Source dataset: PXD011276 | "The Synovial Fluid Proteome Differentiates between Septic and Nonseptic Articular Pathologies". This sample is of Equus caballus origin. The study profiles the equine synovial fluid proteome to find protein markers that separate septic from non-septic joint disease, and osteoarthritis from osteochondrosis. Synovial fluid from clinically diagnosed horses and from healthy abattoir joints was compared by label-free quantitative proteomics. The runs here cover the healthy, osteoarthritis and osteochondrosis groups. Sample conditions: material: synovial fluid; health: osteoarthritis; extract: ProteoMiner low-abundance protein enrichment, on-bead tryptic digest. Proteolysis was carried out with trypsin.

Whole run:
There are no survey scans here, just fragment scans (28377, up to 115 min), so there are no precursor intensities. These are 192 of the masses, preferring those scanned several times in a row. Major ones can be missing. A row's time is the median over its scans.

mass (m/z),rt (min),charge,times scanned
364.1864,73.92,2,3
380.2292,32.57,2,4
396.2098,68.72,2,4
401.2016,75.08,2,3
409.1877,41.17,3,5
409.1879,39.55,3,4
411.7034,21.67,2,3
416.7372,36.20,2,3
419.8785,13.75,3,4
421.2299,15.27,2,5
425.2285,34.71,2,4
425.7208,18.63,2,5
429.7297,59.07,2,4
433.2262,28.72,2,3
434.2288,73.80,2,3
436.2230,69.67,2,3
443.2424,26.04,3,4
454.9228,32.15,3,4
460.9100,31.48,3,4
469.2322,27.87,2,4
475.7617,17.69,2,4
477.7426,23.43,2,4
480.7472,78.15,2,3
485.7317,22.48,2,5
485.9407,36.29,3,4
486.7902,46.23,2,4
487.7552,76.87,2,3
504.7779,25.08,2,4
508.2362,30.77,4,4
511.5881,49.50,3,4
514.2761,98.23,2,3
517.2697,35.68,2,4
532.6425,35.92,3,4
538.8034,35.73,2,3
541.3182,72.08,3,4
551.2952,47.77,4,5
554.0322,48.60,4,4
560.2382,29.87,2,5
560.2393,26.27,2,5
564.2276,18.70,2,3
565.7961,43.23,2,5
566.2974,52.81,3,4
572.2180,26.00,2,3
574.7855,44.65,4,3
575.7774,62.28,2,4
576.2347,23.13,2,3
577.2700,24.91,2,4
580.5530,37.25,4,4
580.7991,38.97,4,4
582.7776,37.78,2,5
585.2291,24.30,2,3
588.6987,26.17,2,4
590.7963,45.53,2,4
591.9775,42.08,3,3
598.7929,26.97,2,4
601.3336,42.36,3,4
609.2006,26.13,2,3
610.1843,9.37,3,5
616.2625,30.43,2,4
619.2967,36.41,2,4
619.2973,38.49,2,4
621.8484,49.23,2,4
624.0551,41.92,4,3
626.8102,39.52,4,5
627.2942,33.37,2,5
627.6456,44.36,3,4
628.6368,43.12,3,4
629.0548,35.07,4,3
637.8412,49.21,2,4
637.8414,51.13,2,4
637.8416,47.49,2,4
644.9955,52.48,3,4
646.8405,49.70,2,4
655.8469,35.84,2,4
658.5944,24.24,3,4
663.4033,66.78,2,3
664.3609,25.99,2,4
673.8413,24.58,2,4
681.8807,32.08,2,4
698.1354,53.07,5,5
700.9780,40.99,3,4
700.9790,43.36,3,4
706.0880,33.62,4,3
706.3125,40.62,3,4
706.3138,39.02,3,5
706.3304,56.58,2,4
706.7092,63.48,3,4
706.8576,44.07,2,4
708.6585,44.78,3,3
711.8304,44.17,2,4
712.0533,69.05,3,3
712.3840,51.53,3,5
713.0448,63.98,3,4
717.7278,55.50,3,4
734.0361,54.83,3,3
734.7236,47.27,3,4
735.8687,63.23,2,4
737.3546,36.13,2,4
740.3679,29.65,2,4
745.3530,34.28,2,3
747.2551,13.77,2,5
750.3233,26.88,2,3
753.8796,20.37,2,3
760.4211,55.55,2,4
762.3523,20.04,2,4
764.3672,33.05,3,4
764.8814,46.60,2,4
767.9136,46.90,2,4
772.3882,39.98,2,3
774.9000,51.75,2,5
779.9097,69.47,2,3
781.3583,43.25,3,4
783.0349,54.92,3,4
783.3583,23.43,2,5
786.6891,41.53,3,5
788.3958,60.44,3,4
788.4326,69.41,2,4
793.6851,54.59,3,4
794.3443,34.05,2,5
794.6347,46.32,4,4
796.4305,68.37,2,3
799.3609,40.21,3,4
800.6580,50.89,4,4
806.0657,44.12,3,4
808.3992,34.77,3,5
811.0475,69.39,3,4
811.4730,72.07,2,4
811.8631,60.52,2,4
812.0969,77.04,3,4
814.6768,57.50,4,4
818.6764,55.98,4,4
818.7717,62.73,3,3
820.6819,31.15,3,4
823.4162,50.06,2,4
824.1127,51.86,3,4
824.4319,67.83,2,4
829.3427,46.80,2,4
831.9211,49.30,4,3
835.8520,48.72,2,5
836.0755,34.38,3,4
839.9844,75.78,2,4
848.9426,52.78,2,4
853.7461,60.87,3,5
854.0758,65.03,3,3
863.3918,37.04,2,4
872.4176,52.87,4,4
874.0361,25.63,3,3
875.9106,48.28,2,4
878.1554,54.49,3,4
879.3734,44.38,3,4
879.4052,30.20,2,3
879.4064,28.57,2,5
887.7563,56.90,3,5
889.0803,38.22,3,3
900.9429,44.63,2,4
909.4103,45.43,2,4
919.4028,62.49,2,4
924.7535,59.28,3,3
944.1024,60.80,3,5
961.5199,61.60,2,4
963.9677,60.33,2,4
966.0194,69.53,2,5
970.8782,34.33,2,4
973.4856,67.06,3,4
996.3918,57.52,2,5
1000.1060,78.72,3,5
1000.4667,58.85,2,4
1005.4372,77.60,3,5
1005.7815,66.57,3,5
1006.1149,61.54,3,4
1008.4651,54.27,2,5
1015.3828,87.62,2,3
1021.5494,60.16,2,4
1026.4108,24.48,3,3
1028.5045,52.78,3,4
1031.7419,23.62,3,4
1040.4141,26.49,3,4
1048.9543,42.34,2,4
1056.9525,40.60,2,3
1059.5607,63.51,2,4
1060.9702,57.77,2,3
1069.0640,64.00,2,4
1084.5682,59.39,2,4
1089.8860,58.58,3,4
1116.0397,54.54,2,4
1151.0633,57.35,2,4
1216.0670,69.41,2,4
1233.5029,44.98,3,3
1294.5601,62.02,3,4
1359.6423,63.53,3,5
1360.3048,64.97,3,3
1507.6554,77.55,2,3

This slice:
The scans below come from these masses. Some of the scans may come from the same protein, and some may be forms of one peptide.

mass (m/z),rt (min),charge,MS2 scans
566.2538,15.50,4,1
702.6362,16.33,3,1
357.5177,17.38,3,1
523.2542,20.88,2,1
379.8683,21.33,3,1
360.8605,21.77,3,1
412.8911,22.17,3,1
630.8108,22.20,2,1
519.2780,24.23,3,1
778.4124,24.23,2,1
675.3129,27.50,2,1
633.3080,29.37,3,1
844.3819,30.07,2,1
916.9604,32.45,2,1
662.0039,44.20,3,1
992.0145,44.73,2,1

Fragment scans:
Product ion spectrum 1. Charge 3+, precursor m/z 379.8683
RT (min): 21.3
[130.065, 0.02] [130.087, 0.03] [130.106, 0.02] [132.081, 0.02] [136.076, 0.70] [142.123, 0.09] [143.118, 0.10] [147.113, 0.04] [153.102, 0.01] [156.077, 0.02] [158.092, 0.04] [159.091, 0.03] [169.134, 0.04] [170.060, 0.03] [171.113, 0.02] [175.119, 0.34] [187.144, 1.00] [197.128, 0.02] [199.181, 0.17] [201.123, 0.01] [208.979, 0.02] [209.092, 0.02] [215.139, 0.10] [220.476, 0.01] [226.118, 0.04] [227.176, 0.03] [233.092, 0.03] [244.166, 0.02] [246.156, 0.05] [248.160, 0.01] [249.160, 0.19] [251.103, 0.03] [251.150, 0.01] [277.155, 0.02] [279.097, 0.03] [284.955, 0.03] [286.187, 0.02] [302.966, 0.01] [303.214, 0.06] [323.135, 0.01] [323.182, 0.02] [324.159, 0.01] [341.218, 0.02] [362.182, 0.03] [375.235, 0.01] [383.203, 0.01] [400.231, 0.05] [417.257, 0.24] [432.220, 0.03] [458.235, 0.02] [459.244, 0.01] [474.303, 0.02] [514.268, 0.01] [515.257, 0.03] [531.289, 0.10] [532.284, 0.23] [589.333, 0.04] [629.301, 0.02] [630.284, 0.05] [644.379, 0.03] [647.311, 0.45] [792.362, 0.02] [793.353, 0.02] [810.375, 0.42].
Peptide call: TLIYGDD[+57.0215]KR - 0.35 / TLIYGD[+57.0215]DKR - 0.35
The doubt is over which residue is modified.
What each peak is (first sequence): a(2) (187.144); imm. Y (136.076); y(5) (647.311); y(6) (810.375); y(1) (175.119); int IY-CO (249.160); int LI-CO (199.181); b(2) (215.139); y(2) (303.214); y(5)-NH3 (630.284); y(1)-NH3 (158.092); int LI (227.176); y(5)-H2O (629.301); y(6)-NH3 (793.353); y(3)-NH3 (458.235); int IY (277.155); y(2)-NH3 (286.187); b(2)-H2O (197.128); y(6)-H2O (792.362); y(5)^2+ (324.159)

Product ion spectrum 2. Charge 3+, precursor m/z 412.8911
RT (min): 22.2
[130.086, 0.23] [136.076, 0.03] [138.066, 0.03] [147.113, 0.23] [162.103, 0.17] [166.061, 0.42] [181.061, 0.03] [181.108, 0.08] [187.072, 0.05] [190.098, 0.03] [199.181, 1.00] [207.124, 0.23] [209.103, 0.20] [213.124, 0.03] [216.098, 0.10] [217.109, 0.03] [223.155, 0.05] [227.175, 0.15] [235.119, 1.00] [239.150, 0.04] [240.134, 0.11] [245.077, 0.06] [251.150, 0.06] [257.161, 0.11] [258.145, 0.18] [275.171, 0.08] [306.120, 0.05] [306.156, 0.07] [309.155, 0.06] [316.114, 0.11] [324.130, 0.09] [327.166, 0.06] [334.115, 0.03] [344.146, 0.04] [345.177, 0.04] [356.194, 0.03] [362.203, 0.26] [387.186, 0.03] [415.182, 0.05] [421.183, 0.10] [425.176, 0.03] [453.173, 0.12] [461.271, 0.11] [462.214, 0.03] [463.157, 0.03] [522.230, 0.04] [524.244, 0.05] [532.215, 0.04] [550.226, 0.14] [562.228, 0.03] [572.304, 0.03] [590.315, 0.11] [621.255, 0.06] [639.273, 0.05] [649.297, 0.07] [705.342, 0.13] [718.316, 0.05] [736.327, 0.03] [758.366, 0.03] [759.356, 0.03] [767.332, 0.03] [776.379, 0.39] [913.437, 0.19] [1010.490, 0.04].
Peptide call: LLPHADEVSQK - 0.99
What each peak is: a(2) (199.181); int PH (235.119); y(3) (362.203); int PH-CO (207.124); y(1)-NH3 (130.086); y(1) (147.113); int HA (209.103); y(8) (913.437); y(2)-NH3 (258.145); b(2) (227.175); int PHADE (550.226); y(6) (705.342); int HADE (453.173); y(5) (590.315); y(4) (461.271); y(2)-H2O (257.161); int ADE (316.114); int SQ (216.098); int PHAD (421.183); int HAD (324.130); y(2) (275.171); int HA-CO (181.108); int PHA (306.156); int PHADEV (649.297); int DE (245.077); int AD (187.072); int ADEV (415.182); y(9) (1010.490); int DEV (344.146); y(3)-NH3 (345.177); y(5)-H2O (572.304); y(7)-NH3 (759.356); y(7)-H2O (758.366)

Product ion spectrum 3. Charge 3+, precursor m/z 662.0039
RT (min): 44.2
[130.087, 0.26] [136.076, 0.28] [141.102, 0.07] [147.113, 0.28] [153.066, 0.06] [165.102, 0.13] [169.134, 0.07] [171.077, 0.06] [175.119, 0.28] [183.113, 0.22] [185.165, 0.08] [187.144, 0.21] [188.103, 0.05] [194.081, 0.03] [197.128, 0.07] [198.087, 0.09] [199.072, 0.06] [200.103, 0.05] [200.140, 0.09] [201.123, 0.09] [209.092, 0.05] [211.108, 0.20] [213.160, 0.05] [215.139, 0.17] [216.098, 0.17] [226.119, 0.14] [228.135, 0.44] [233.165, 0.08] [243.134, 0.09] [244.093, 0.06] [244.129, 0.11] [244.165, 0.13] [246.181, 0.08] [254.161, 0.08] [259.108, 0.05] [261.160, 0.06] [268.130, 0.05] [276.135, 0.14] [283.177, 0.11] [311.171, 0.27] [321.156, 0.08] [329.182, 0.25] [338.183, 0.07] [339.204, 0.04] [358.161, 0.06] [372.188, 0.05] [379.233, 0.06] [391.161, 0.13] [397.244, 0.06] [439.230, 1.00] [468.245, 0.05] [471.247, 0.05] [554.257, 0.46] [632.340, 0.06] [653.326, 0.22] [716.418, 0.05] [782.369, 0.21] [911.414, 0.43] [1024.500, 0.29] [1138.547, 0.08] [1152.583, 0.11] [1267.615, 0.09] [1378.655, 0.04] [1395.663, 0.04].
Peptide call: LNTLFQDKLEEVN[+0.9840]TYR - 0.99
What each peak is: y(3) (439.230); y(4) (554.257); b(2) (228.135); y(7) (911.414); y(8) (1024.500); y(1) (175.119); imm. Y (136.076); b(3)-H2O (311.171); b(3) (329.182); y(5) (653.326); int TL-CO (187.144); y(6) (782.369); b(2)-NH3 (211.108); int NT (216.098); int TL (215.139); int FQ (276.135); int FQD (391.161); int DK (244.129); y(9) (1152.583); int NT-H2O (198.087); a(2) (200.140); int LE (243.134); y(10) (1267.615); y(2)-NH3 (321.156); int LF-CO (233.165); y(2) (338.183); int TL-H2O (197.128); int EEV (358.161); int LF (261.160); int QD (244.093); int LEEV (471.247); int QDK (372.188); int NT-CO (188.103); y(11)-NH3 (1378.655)

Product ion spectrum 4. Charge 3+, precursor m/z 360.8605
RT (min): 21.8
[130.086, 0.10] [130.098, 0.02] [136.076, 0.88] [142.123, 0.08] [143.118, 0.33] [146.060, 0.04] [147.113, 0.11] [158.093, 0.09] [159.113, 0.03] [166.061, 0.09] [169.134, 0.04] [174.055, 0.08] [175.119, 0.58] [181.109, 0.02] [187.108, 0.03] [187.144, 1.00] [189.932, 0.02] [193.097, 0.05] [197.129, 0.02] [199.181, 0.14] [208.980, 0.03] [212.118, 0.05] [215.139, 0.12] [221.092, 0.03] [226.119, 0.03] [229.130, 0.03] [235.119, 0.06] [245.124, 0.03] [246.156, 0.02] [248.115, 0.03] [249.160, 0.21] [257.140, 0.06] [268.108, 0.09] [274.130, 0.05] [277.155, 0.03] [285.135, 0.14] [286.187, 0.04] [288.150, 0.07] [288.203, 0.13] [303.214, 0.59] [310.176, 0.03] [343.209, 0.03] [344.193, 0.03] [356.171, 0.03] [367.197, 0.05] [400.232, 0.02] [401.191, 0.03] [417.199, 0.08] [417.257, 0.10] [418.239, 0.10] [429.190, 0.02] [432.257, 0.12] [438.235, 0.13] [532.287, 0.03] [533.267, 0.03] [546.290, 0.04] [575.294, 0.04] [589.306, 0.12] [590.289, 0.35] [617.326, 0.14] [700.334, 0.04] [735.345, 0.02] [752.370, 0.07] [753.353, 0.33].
Peptide call: TLIYGDDKR - 0.99
What each peak is: a(2) (187.144); imm. Y (136.076); y(2) (303.214); y(1) (175.119); y(5) (590.289); y(6) (753.353); int IY-CO (249.160); b(2) (215.139); y(3) (418.239); y(1)-NH3 (158.093); int YG-CO (193.097); y(2)-NH3 (286.187); int YG (221.092); int IY (277.155); y(4) (533.267); y(3)-H2O (400.232); b(2)-H2O (197.129); y(6)-H2O (735.345)

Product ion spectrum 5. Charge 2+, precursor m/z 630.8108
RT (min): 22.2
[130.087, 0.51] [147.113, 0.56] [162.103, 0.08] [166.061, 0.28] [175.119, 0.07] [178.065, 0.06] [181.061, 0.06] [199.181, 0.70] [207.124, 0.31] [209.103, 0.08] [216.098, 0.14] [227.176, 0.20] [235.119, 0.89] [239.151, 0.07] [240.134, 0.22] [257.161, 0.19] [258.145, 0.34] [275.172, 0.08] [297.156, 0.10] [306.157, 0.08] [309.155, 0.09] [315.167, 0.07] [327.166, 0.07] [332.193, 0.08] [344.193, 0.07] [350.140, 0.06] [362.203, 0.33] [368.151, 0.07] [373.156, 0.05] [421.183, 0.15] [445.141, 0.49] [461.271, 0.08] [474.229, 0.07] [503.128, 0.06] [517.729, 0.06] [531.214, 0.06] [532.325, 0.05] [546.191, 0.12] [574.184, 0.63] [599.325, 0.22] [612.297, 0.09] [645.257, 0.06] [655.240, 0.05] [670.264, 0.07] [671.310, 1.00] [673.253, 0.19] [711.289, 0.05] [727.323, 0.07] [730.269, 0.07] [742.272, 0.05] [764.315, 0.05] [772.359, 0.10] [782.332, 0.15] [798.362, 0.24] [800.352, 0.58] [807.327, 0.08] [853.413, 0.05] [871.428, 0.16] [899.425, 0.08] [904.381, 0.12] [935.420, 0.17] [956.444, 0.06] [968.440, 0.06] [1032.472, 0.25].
Relative to scan 2, this peptide measures about 23.96 Da heavier. Recurring here: that scan's b(2), y(1), y(2), y(3) and y(4).
Peptide call: LLPHADEVSQK + an aluminium ion in place of three protons (+23.958 Da) (site open) - 0.90
What each peak is: b(6) (671.310); int PH (235.119); a(2) (199.181); int PHAD[+23.9581]E (574.184); b(7) (800.352); y(1) (147.113); y(1)-NH3 (130.087); int PHAD[+23.9581] (445.141); y(2)-NH3 (258.145); y(3) (362.203); int PH-CO (207.124); b(2) (227.176); y(2)-H2O (257.161); int PHAD[+23.9581]EV (673.253); a(8) (871.428); int SQ (216.098); int VSQ-H2O (297.156); a(7) (772.359); y(4) (461.271); int PHA (306.157); y(2) (275.172); b(8) (899.425); int HA (209.103); y(3)-H2O (344.193); int VSQ (315.167); b(9)-H2O (968.440); y(9)^2+ (517.729); y(6)-H2O (711.289); b(5) (532.325)

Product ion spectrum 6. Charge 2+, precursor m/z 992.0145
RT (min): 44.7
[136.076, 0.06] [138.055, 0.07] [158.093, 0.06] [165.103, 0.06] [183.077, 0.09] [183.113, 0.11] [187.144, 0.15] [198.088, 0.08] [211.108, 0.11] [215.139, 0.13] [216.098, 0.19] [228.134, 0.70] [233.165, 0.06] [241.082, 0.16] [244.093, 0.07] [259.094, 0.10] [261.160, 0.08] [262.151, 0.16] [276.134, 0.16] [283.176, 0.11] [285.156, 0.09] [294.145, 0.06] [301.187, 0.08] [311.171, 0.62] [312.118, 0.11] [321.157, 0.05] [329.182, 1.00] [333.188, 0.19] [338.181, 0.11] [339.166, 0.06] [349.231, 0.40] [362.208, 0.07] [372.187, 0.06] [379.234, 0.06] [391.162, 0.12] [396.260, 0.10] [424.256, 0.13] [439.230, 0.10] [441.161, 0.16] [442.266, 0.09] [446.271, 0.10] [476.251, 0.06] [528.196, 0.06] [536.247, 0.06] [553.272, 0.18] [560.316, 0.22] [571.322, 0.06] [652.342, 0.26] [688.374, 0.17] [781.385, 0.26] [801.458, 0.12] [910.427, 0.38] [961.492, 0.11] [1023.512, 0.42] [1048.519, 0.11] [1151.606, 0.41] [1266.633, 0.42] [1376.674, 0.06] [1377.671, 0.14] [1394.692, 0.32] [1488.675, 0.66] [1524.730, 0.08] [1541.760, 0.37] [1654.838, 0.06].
Compared with scan 3, this peptide measures about 0.98 Da lighter. The peaks in common include scan 3's b(2), b(3), y(2) and y(3). Shifted by that mass: that scan's y(4) to 553.272, y(5) to 652.342, y(6) to 781.385, y(7) to 910.427, y(8) to 1023.512.
Peptide call: LNTLFQDKLEEVNTYR - 0.99
What each peak is: b(3) (329.182); b(2) (228.134); b(3)-H2O (311.171); y(10) (1266.633); y(8) (1023.512); y(9) (1151.606); y(7) (910.427); y(12) (1541.760); y(11) (1394.692); y(6) (781.385); y(5) (652.342); int NT (216.098); y(4) (553.272); int EE-H2O (241.082); int FQ (276.134); int TL-CO (187.144); y(11)-NH3 (1377.671); int TL (215.139); b(4)-H2O (424.256); int FQD (391.162); y(2) (338.181); b(2)-NH3 (211.108); int EE (259.094); y(3) (439.230); b(4) (442.266); a(3) (301.187); int NT-H2O (198.088); int LF (261.160); y(12)-NH3 (1524.730); int TLF (362.208); int QD (244.093); int QDK (372.187); y(11)-H2O (1376.674); y(1)-NH3 (158.093); imm. Y (136.076); y(4)-NH3 (536.247); int LF-CO (233.165); y(13) (1654.838); int NTLF (476.251); b(5)-H2O (571.322); y(2)-NH3 (321.157)

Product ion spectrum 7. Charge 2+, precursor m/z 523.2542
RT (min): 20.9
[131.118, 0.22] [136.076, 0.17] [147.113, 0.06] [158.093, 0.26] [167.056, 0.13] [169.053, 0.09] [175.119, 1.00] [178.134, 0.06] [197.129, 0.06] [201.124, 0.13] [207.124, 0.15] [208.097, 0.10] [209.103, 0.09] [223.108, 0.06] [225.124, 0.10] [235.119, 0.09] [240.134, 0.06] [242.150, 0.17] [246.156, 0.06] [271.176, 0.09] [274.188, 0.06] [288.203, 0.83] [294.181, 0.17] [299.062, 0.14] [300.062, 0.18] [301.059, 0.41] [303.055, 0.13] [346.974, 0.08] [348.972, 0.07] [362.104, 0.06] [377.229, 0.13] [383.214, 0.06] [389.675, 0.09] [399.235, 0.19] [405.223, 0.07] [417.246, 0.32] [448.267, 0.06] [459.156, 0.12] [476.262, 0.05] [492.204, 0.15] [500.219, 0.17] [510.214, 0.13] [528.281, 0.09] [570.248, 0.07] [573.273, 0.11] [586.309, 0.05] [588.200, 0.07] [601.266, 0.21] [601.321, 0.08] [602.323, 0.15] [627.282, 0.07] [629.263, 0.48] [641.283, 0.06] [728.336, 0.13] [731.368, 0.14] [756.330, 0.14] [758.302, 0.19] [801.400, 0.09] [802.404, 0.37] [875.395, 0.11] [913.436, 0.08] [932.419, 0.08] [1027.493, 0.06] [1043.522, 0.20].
Peptide call: LGPHAEELR with an aluminium ion in place of three protons (+23.958 Da); the site is not settled - 0.90
What each peak is: y(1) (175.119); y(2) (288.203); b(6) (629.263); y(3) (417.246); y(1)-NH3 (158.093); a(6) (601.266); b(7) (758.302); y(3)-H2O (399.235); a(4) (377.229); int PHAE[+23.9581] (459.156); y(7) (875.395); y(6)^2+ (389.675); y(2)-NH3 (271.176); y(8) (932.419); y(4) (570.248); int PHAE[+23.9581]E (588.200); b(4) (405.223); a(5) (448.267); int HAE[+23.9581] (362.104); y(5) (641.283); b(5) (476.262)

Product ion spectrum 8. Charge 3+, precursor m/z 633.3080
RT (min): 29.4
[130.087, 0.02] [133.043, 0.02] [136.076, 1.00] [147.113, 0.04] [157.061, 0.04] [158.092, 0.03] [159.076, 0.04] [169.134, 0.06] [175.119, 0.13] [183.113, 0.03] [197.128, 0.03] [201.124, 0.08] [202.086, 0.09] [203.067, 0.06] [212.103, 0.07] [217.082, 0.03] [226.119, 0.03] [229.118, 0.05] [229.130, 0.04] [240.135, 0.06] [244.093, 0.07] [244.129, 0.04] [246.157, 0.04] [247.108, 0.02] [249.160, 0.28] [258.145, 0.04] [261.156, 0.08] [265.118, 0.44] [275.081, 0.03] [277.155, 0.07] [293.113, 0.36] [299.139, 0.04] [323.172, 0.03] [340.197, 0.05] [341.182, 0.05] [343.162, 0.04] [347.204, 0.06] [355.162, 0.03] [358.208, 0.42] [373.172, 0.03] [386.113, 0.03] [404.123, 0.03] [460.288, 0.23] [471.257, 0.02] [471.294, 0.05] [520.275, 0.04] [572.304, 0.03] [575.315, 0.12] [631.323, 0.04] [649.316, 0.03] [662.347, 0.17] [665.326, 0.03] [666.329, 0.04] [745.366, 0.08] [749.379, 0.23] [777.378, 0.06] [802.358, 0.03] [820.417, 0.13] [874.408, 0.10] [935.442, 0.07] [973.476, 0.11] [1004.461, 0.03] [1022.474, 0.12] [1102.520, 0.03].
Peptide call: LYEKDQVSDASSDLTAR - 0.99
What each peak is: imm. Y (136.076); a(2) (249.160); y(7) (749.379); y(4) (460.288); y(6) (662.347); y(1) (175.119); y(8) (820.417); y(10) (1022.474); y(5) (575.315); int DL-CO (201.124); y(9) (935.442); b(2) (277.155); int DQ (244.093); y(3) (347.204); int SD (203.067); b(6) (777.378); int EK-H2O (240.135); int DL (229.118); int DQV (343.162); y(2) (246.157); int AS (159.076); int EK (258.145); int KD (244.129); y(2)-NH3 (229.130); y(1)-NH3 (158.092); int EKD-H2O (355.162); b(5) (649.316); int EKD (373.172); y(10)-H2O (1004.461); int KDQV (471.257)
Looks chimeric with: YEVENC[+57.0215]LPNK, charge 2, m/z 633.29; its peaks: y(1) (147.113); y(2) (261.156); b(2) (293.113); y(3) (358.208); y(4) (471.294); y(5) (631.323); y(6) (745.366); y(7) (874.408); y(8) (973.476); y(9) (1102.520)

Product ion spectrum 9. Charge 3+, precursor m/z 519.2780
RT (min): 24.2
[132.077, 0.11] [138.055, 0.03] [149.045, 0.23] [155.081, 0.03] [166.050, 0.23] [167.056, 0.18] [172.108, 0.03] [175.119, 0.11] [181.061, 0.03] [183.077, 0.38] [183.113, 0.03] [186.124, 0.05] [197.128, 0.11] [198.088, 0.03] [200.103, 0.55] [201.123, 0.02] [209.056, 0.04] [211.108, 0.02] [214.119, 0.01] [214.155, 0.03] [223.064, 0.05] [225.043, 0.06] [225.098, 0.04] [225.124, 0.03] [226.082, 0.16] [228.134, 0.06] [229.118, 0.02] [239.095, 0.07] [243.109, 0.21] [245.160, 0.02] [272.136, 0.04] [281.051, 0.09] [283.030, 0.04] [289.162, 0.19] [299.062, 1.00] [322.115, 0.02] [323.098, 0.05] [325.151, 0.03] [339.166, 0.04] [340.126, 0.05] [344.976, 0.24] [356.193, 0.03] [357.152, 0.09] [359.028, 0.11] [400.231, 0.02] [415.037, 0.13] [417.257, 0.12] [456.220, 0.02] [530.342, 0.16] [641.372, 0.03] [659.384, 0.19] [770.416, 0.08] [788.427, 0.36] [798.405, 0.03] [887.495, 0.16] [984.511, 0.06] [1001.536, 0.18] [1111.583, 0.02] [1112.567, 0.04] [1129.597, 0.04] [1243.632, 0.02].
Peptide call: AQINQNVEELKNR - 0.99
What each peak is: b(2) (200.103); b(2)-NH3 (183.077); y(6) (788.427); int NQ (243.109); y(2) (289.162); y(5) (659.384); y(8) (1001.536); y(4) (530.342); y(7) (887.495); y(3) (417.257); y(1) (175.119); int NQN (357.152); y(6)-H2O (770.416); int IN (228.134); y(8)-NH3 (984.511); int NV-CO (186.124); y(9) (1129.597); y(9)-NH3 (1112.567); y(2)-NH3 (272.136); int QIN (356.193); a(2) (172.108); y(5)-H2O (641.372); int NQNV (456.220); y(3)-NH3 (400.231); y(10) (1243.632); int VE-H2O (211.108); int VE (229.118); y(9)-H2O (1111.583); int VE-CO (201.123); int NV (214.119)

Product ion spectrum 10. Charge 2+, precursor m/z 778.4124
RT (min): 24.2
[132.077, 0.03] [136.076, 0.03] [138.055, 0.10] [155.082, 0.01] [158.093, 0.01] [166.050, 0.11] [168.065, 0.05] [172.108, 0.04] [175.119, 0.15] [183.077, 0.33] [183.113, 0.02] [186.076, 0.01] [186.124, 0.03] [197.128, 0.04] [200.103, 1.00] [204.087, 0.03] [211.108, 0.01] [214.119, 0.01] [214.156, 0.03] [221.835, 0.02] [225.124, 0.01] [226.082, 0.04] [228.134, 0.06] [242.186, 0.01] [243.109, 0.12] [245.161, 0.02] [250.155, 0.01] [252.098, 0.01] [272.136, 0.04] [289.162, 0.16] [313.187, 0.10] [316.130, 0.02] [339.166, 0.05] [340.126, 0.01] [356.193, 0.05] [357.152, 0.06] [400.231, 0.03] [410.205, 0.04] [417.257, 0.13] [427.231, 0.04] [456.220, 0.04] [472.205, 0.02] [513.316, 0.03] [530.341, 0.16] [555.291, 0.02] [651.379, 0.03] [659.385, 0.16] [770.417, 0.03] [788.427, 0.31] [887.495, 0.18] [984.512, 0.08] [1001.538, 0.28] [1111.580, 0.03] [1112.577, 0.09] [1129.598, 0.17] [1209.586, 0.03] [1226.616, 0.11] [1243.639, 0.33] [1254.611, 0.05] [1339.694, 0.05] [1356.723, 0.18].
The same neutral mass as scan 9, at another charge and at about the same time. Recurring here: that scan's y(3), y(4), y(5), y(6), y(7), y(8), y(9) and y(10).
Peptide call: AQINQNVEELKNR - 0.99
What each peak is: b(2) (200.103); b(2)-NH3 (183.077); y(10) (1243.639); y(6) (788.427); y(8) (1001.538); y(7) (887.495); y(11) (1356.723); y(9) (1129.598); y(5) (659.385); y(4) (530.341); y(2) (289.162); y(1) (175.119); y(3) (417.257); int NQ (243.109); y(10)-NH3 (1226.616); b(3) (313.187); y(9)-NH3 (1112.577); y(8)-NH3 (984.512); int NQN (357.152); int IN (228.134); y(11)-NH3 (1339.694); int QIN (356.193); a(2) (172.108); y(2)-NH3 (272.136); b(4) (427.231); b(4)-NH3 (410.205); int NQNV (456.220); y(6)-H2O (770.417); y(9)-H2O (1111.580); int NV-CO (186.124); y(3)-NH3 (400.231); y(4)-NH3 (513.316); int NVEE (472.205); b(5) (555.291); int NV (214.119); int LK (242.186); y(1)-NH3 (158.093)

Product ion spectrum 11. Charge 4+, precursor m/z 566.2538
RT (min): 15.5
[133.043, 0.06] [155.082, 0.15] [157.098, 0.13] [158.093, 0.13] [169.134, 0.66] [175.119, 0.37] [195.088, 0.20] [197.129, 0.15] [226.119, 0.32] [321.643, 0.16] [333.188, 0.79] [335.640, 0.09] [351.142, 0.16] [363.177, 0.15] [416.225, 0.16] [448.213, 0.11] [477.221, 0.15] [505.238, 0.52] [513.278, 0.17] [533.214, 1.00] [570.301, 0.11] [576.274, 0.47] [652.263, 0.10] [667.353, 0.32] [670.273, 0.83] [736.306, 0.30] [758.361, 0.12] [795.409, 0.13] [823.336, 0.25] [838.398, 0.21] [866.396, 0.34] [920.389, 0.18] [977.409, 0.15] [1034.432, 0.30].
Peptide call: RTC[+57.0215]DHPVPQHGGPSC[+57.0215]AGDASR - 0.99
What each peak is: b(4) (533.214); b(5) (670.273); y(3) (333.188); int PV-CO (169.134); y(5) (505.238); y(6) (576.274); y(1) (175.119); b(7) (866.396); int PQ (226.119); y(7) (736.306); y(11) (1034.432); y(8) (823.336); a(7) (838.398); int HG (195.088); y(9) (920.389); y(10) (977.409); int PV (197.129); int GP (155.082); int PQHGG (477.221); int PQH (363.177); y(1)-NH3 (158.093); y(4) (448.213); b(5)-H2O (652.263); b(5)^2+ (335.640); imm. C(cam) (133.043)

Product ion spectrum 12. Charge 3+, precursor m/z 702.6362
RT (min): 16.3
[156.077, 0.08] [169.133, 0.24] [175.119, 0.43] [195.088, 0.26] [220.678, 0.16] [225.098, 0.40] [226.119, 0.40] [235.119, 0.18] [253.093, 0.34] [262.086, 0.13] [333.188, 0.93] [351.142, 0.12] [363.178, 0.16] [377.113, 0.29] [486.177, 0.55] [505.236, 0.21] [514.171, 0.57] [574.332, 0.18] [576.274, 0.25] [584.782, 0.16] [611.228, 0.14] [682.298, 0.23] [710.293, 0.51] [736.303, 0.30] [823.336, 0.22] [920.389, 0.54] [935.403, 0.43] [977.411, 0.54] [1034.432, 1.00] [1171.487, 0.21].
Against scan 11, the neutral mass is about 156.10 Da lighter. The peaks in common include scan 11's y(3), y(5), y(6), y(7), y(8), y(9), y(10) and y(11). Shifted by that mass: scan 11's b(4) to 377.113 (b(3) here), b(5) to 514.171 (b(4) here), b(7) to 710.293 (b(6) here).
Peptide call: TC[+57.0215]DHPVPQHGGPSC[+57.0215]AGDASR - 0.99
What each peak is: y(11) (1034.432); y(3) (333.188); b(4) (514.171); a(4) (486.177); y(10) (977.411); y(9) (920.389); b(6) (710.293); y(1) (175.119); b(8) (935.403); int PQ (226.119); int DH-CO (225.098); int DH (253.093); y(7) (736.303); b(3) (377.113); int HG (195.088); y(6) (576.274); a(6) (682.298); y(8) (823.336); y(5) (505.236); y(12) (1171.487); int HP (235.119); int PQH (363.178); b(5) (611.228); b(2) (262.086)

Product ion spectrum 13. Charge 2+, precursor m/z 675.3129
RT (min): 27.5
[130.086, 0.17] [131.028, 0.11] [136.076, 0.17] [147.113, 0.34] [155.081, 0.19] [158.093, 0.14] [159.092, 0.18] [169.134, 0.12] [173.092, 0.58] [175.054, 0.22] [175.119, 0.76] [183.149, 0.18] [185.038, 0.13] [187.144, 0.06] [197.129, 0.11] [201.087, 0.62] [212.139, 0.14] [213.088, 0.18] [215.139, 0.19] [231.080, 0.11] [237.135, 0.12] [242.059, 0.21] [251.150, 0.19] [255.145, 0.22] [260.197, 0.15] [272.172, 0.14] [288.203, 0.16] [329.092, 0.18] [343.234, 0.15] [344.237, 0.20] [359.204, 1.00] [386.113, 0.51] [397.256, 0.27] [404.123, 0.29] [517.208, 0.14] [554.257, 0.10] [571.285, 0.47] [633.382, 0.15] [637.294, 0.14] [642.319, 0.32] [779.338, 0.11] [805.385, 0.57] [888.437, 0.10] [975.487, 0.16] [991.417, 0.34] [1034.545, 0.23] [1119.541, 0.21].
Peptide call: M[+15.9949]T[-18.0106]GSGIYAPDSPR - 0.85
What each peak is: y(3) (359.204); y(1) (175.119); y(7) (805.385); y(5) (571.285); b(10) (991.417); y(6) (642.319); y(2)-NH3 (255.145); y(11) (1119.541); int PD (213.088); imm. Y (136.076); y(9) (975.487); y(2) (272.172); y(1)-NH3 (158.093); b(2) (231.080); b(8) (779.338); y(5)-NH3 (554.257)

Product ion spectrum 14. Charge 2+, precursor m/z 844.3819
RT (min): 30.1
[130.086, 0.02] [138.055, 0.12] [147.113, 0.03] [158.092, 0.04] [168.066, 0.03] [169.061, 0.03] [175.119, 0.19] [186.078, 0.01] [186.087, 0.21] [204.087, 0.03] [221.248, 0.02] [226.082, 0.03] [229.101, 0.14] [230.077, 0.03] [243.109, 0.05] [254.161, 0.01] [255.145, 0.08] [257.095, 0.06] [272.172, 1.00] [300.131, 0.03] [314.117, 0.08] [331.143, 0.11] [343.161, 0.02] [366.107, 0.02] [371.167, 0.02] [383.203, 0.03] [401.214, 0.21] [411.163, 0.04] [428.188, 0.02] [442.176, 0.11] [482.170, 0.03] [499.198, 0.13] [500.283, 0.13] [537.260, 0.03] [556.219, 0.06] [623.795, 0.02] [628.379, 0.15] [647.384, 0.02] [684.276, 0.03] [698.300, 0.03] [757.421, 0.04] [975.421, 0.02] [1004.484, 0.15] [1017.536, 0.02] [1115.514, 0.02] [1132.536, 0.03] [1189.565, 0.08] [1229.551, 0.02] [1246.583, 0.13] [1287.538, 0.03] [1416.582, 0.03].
Peptide call: C[+39.9949]IGQGGQC[+57.0215]SEKVEPR - 0.75
What each peak is: y(2) (272.172); y(3) (401.214); int GQ (186.087); y(1) (175.119); y(8) (1004.484); y(5) (628.379); a(2) (229.101); y(11) (1246.583); b(5) (499.198); y(4) (500.283); b(4) (442.176); y(2)-NH3 (255.145); y(10) (1189.565); b(3) (314.117); b(2) (257.095); b(6) (556.219); int GQG (243.109); y(6) (757.421); y(1)-NH3 (158.092); b(7) (684.276); y(3)-H2O (383.203); int GQGG (300.131); b(5)-NH3 (482.170); b(13) (1416.582); y(9) (1132.536); b(12) (1287.538); y(9)-NH3 (1115.514); y(11)-NH3 (1229.551); y(11)^2+ (623.795); int QGGQ (371.167); y(2)-H2O (254.161)

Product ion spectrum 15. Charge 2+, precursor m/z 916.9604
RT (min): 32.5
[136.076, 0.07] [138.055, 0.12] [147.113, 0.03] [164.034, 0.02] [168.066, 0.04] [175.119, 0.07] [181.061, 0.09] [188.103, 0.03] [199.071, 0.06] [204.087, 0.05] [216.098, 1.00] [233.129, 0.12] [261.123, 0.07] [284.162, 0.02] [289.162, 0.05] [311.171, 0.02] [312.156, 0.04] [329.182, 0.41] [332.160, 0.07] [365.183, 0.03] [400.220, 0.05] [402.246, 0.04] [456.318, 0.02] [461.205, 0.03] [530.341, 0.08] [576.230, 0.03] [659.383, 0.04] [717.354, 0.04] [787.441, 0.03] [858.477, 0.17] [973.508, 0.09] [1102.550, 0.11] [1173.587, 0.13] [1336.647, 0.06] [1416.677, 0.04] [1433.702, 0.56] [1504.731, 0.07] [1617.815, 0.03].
Peptide call: SQLAPYAEDAQEKLNR - 0.99
What each peak is: b(2) (216.098); y(12) (1433.702); b(3) (329.182); y(7) (858.477); y(10) (1173.587); int PY-CO (233.129); y(9) (1102.550); y(8) (973.508); y(4) (530.341); y(13) (1504.731); y(1) (175.119); int APY (332.160); int PY (261.123); imm. Y (136.076); y(11) (1336.647); b(2)-NH3 (199.071); b(4) (400.220); y(2) (289.162); y(12)-NH3 (1416.677); b(3)-NH3 (312.156); y(12)^2+ (717.354); y(3) (402.246); y(5) (659.383); y(14) (1617.815); int PYAED (576.230); y(6) (787.441); int PYAE (461.205); a(2) (188.103); b(3)-H2O (311.171)

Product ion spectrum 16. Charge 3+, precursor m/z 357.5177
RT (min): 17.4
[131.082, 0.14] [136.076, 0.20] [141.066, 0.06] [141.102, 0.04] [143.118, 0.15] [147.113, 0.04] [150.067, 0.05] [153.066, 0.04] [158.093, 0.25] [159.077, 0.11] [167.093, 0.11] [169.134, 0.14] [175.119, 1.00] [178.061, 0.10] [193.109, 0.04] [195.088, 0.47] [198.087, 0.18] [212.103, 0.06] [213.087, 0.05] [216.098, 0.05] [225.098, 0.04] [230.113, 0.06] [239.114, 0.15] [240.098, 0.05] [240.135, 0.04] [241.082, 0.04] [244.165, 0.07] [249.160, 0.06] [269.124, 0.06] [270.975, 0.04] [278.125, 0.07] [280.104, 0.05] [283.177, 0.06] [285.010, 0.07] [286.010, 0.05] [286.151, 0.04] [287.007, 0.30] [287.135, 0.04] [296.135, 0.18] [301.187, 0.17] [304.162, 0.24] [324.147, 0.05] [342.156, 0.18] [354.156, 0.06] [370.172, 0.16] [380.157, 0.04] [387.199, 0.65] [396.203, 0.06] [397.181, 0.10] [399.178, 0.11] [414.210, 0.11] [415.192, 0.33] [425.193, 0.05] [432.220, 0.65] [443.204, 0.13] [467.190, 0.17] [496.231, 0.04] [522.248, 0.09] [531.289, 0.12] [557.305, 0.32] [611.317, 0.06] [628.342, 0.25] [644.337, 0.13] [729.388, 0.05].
Peptide call: FGHTPVQER - 0.99
What each peak is: y(1) (175.119); y(3) (432.220); int GH (195.088); y(3)-NH3 (415.192); y(5) (628.342); y(1)-NH3 (158.093); y(2) (304.162); b(3) (342.156); int GHT (296.135); int HT (239.114); b(4) (443.204); y(4) (531.289); y(3)-H2O (414.210); int GH-CO (167.093); b(5)-H2O (522.248); int GHT-H2O (278.125); y(5)-NH3 (611.317); b(3)-H2O (324.147); y(6) (729.388); b(4)-H2O (425.193); y(2)-NH3 (287.135); y(2)-H2O (286.151)
Looks chimeric with: ASGIPDR, charge 2, m/z 358.19; its peaks: b(2) (159.077); b(3) (216.098); y(3) (387.199); y(5) (557.305); y(6) (644.337)

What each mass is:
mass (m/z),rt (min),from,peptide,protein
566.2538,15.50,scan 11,RTC[+57.0215]DHPVPQHGGPSC[+57.0215]AGDASR,CFP
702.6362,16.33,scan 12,TC[+57.0215]DHPVPQHGGPSC[+57.0215]AGDASR,CFP
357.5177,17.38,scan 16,FGHTPVQER,VNN1
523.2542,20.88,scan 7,"LGPHAEELR plus an aluminium ion in place of three protons (+23.958 Da), site not determined",APOA4
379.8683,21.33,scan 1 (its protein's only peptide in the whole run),TLIYGDD[+57.0215]KR (only a guess),"IGL, if the peptide is right (rests on one peptide)"
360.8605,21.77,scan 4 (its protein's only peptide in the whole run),TLIYGDDKR,IGL (rests on one peptide)
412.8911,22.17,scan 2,LLPHADEVSQK,APOA4
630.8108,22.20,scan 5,"LLPHADEVSQK plus an aluminium ion in place of three protons (+23.958 Da), site not determined",APOA4
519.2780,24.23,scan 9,AQINQNVEELKNR,APOA4
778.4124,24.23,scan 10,AQINQNVEELKNR,APOA4
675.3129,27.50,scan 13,M[+15.9949]T[-18.0106]GSGIYAPDSPR,VNN1
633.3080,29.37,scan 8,LYEKDQVSDASSDLTAR,VNN1
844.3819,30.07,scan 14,C[+39.9949]IGQGGQC[+57.0215]SEKVEPR (uncertain),"CFP, if the peptide is right"
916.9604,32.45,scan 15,SQLAPYAEDAQEKLNR,APOA4
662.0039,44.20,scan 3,LNTLFQDKLEEVN[+0.9840]TYR,APOA4
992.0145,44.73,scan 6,LNTLFQDKLEEVNTYR,APOA4

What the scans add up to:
- Scans 2, 3, 5, 6, 7, 9, 10 and 15: 5 peptides of Apolipoprotein A-IV (APOA4, A0A5F5PEE6). These scans cover residues 58-73, 113-123, 135-143, 188-200 and 221-236 of its 381 residues.
- Scans 8, 13 and 16: 3 peptides of Pantetheinase (VNN1, F6Z129). These scans cover residues 116-124, 275-287 and 480-496 of its 516 residues.
- Scans 11 and 12: 2 peptides of Complement factor properdin (CFP, F6SP74). These scans cover residues 281-301 of its 468 residues. Scan 14 may belong here too.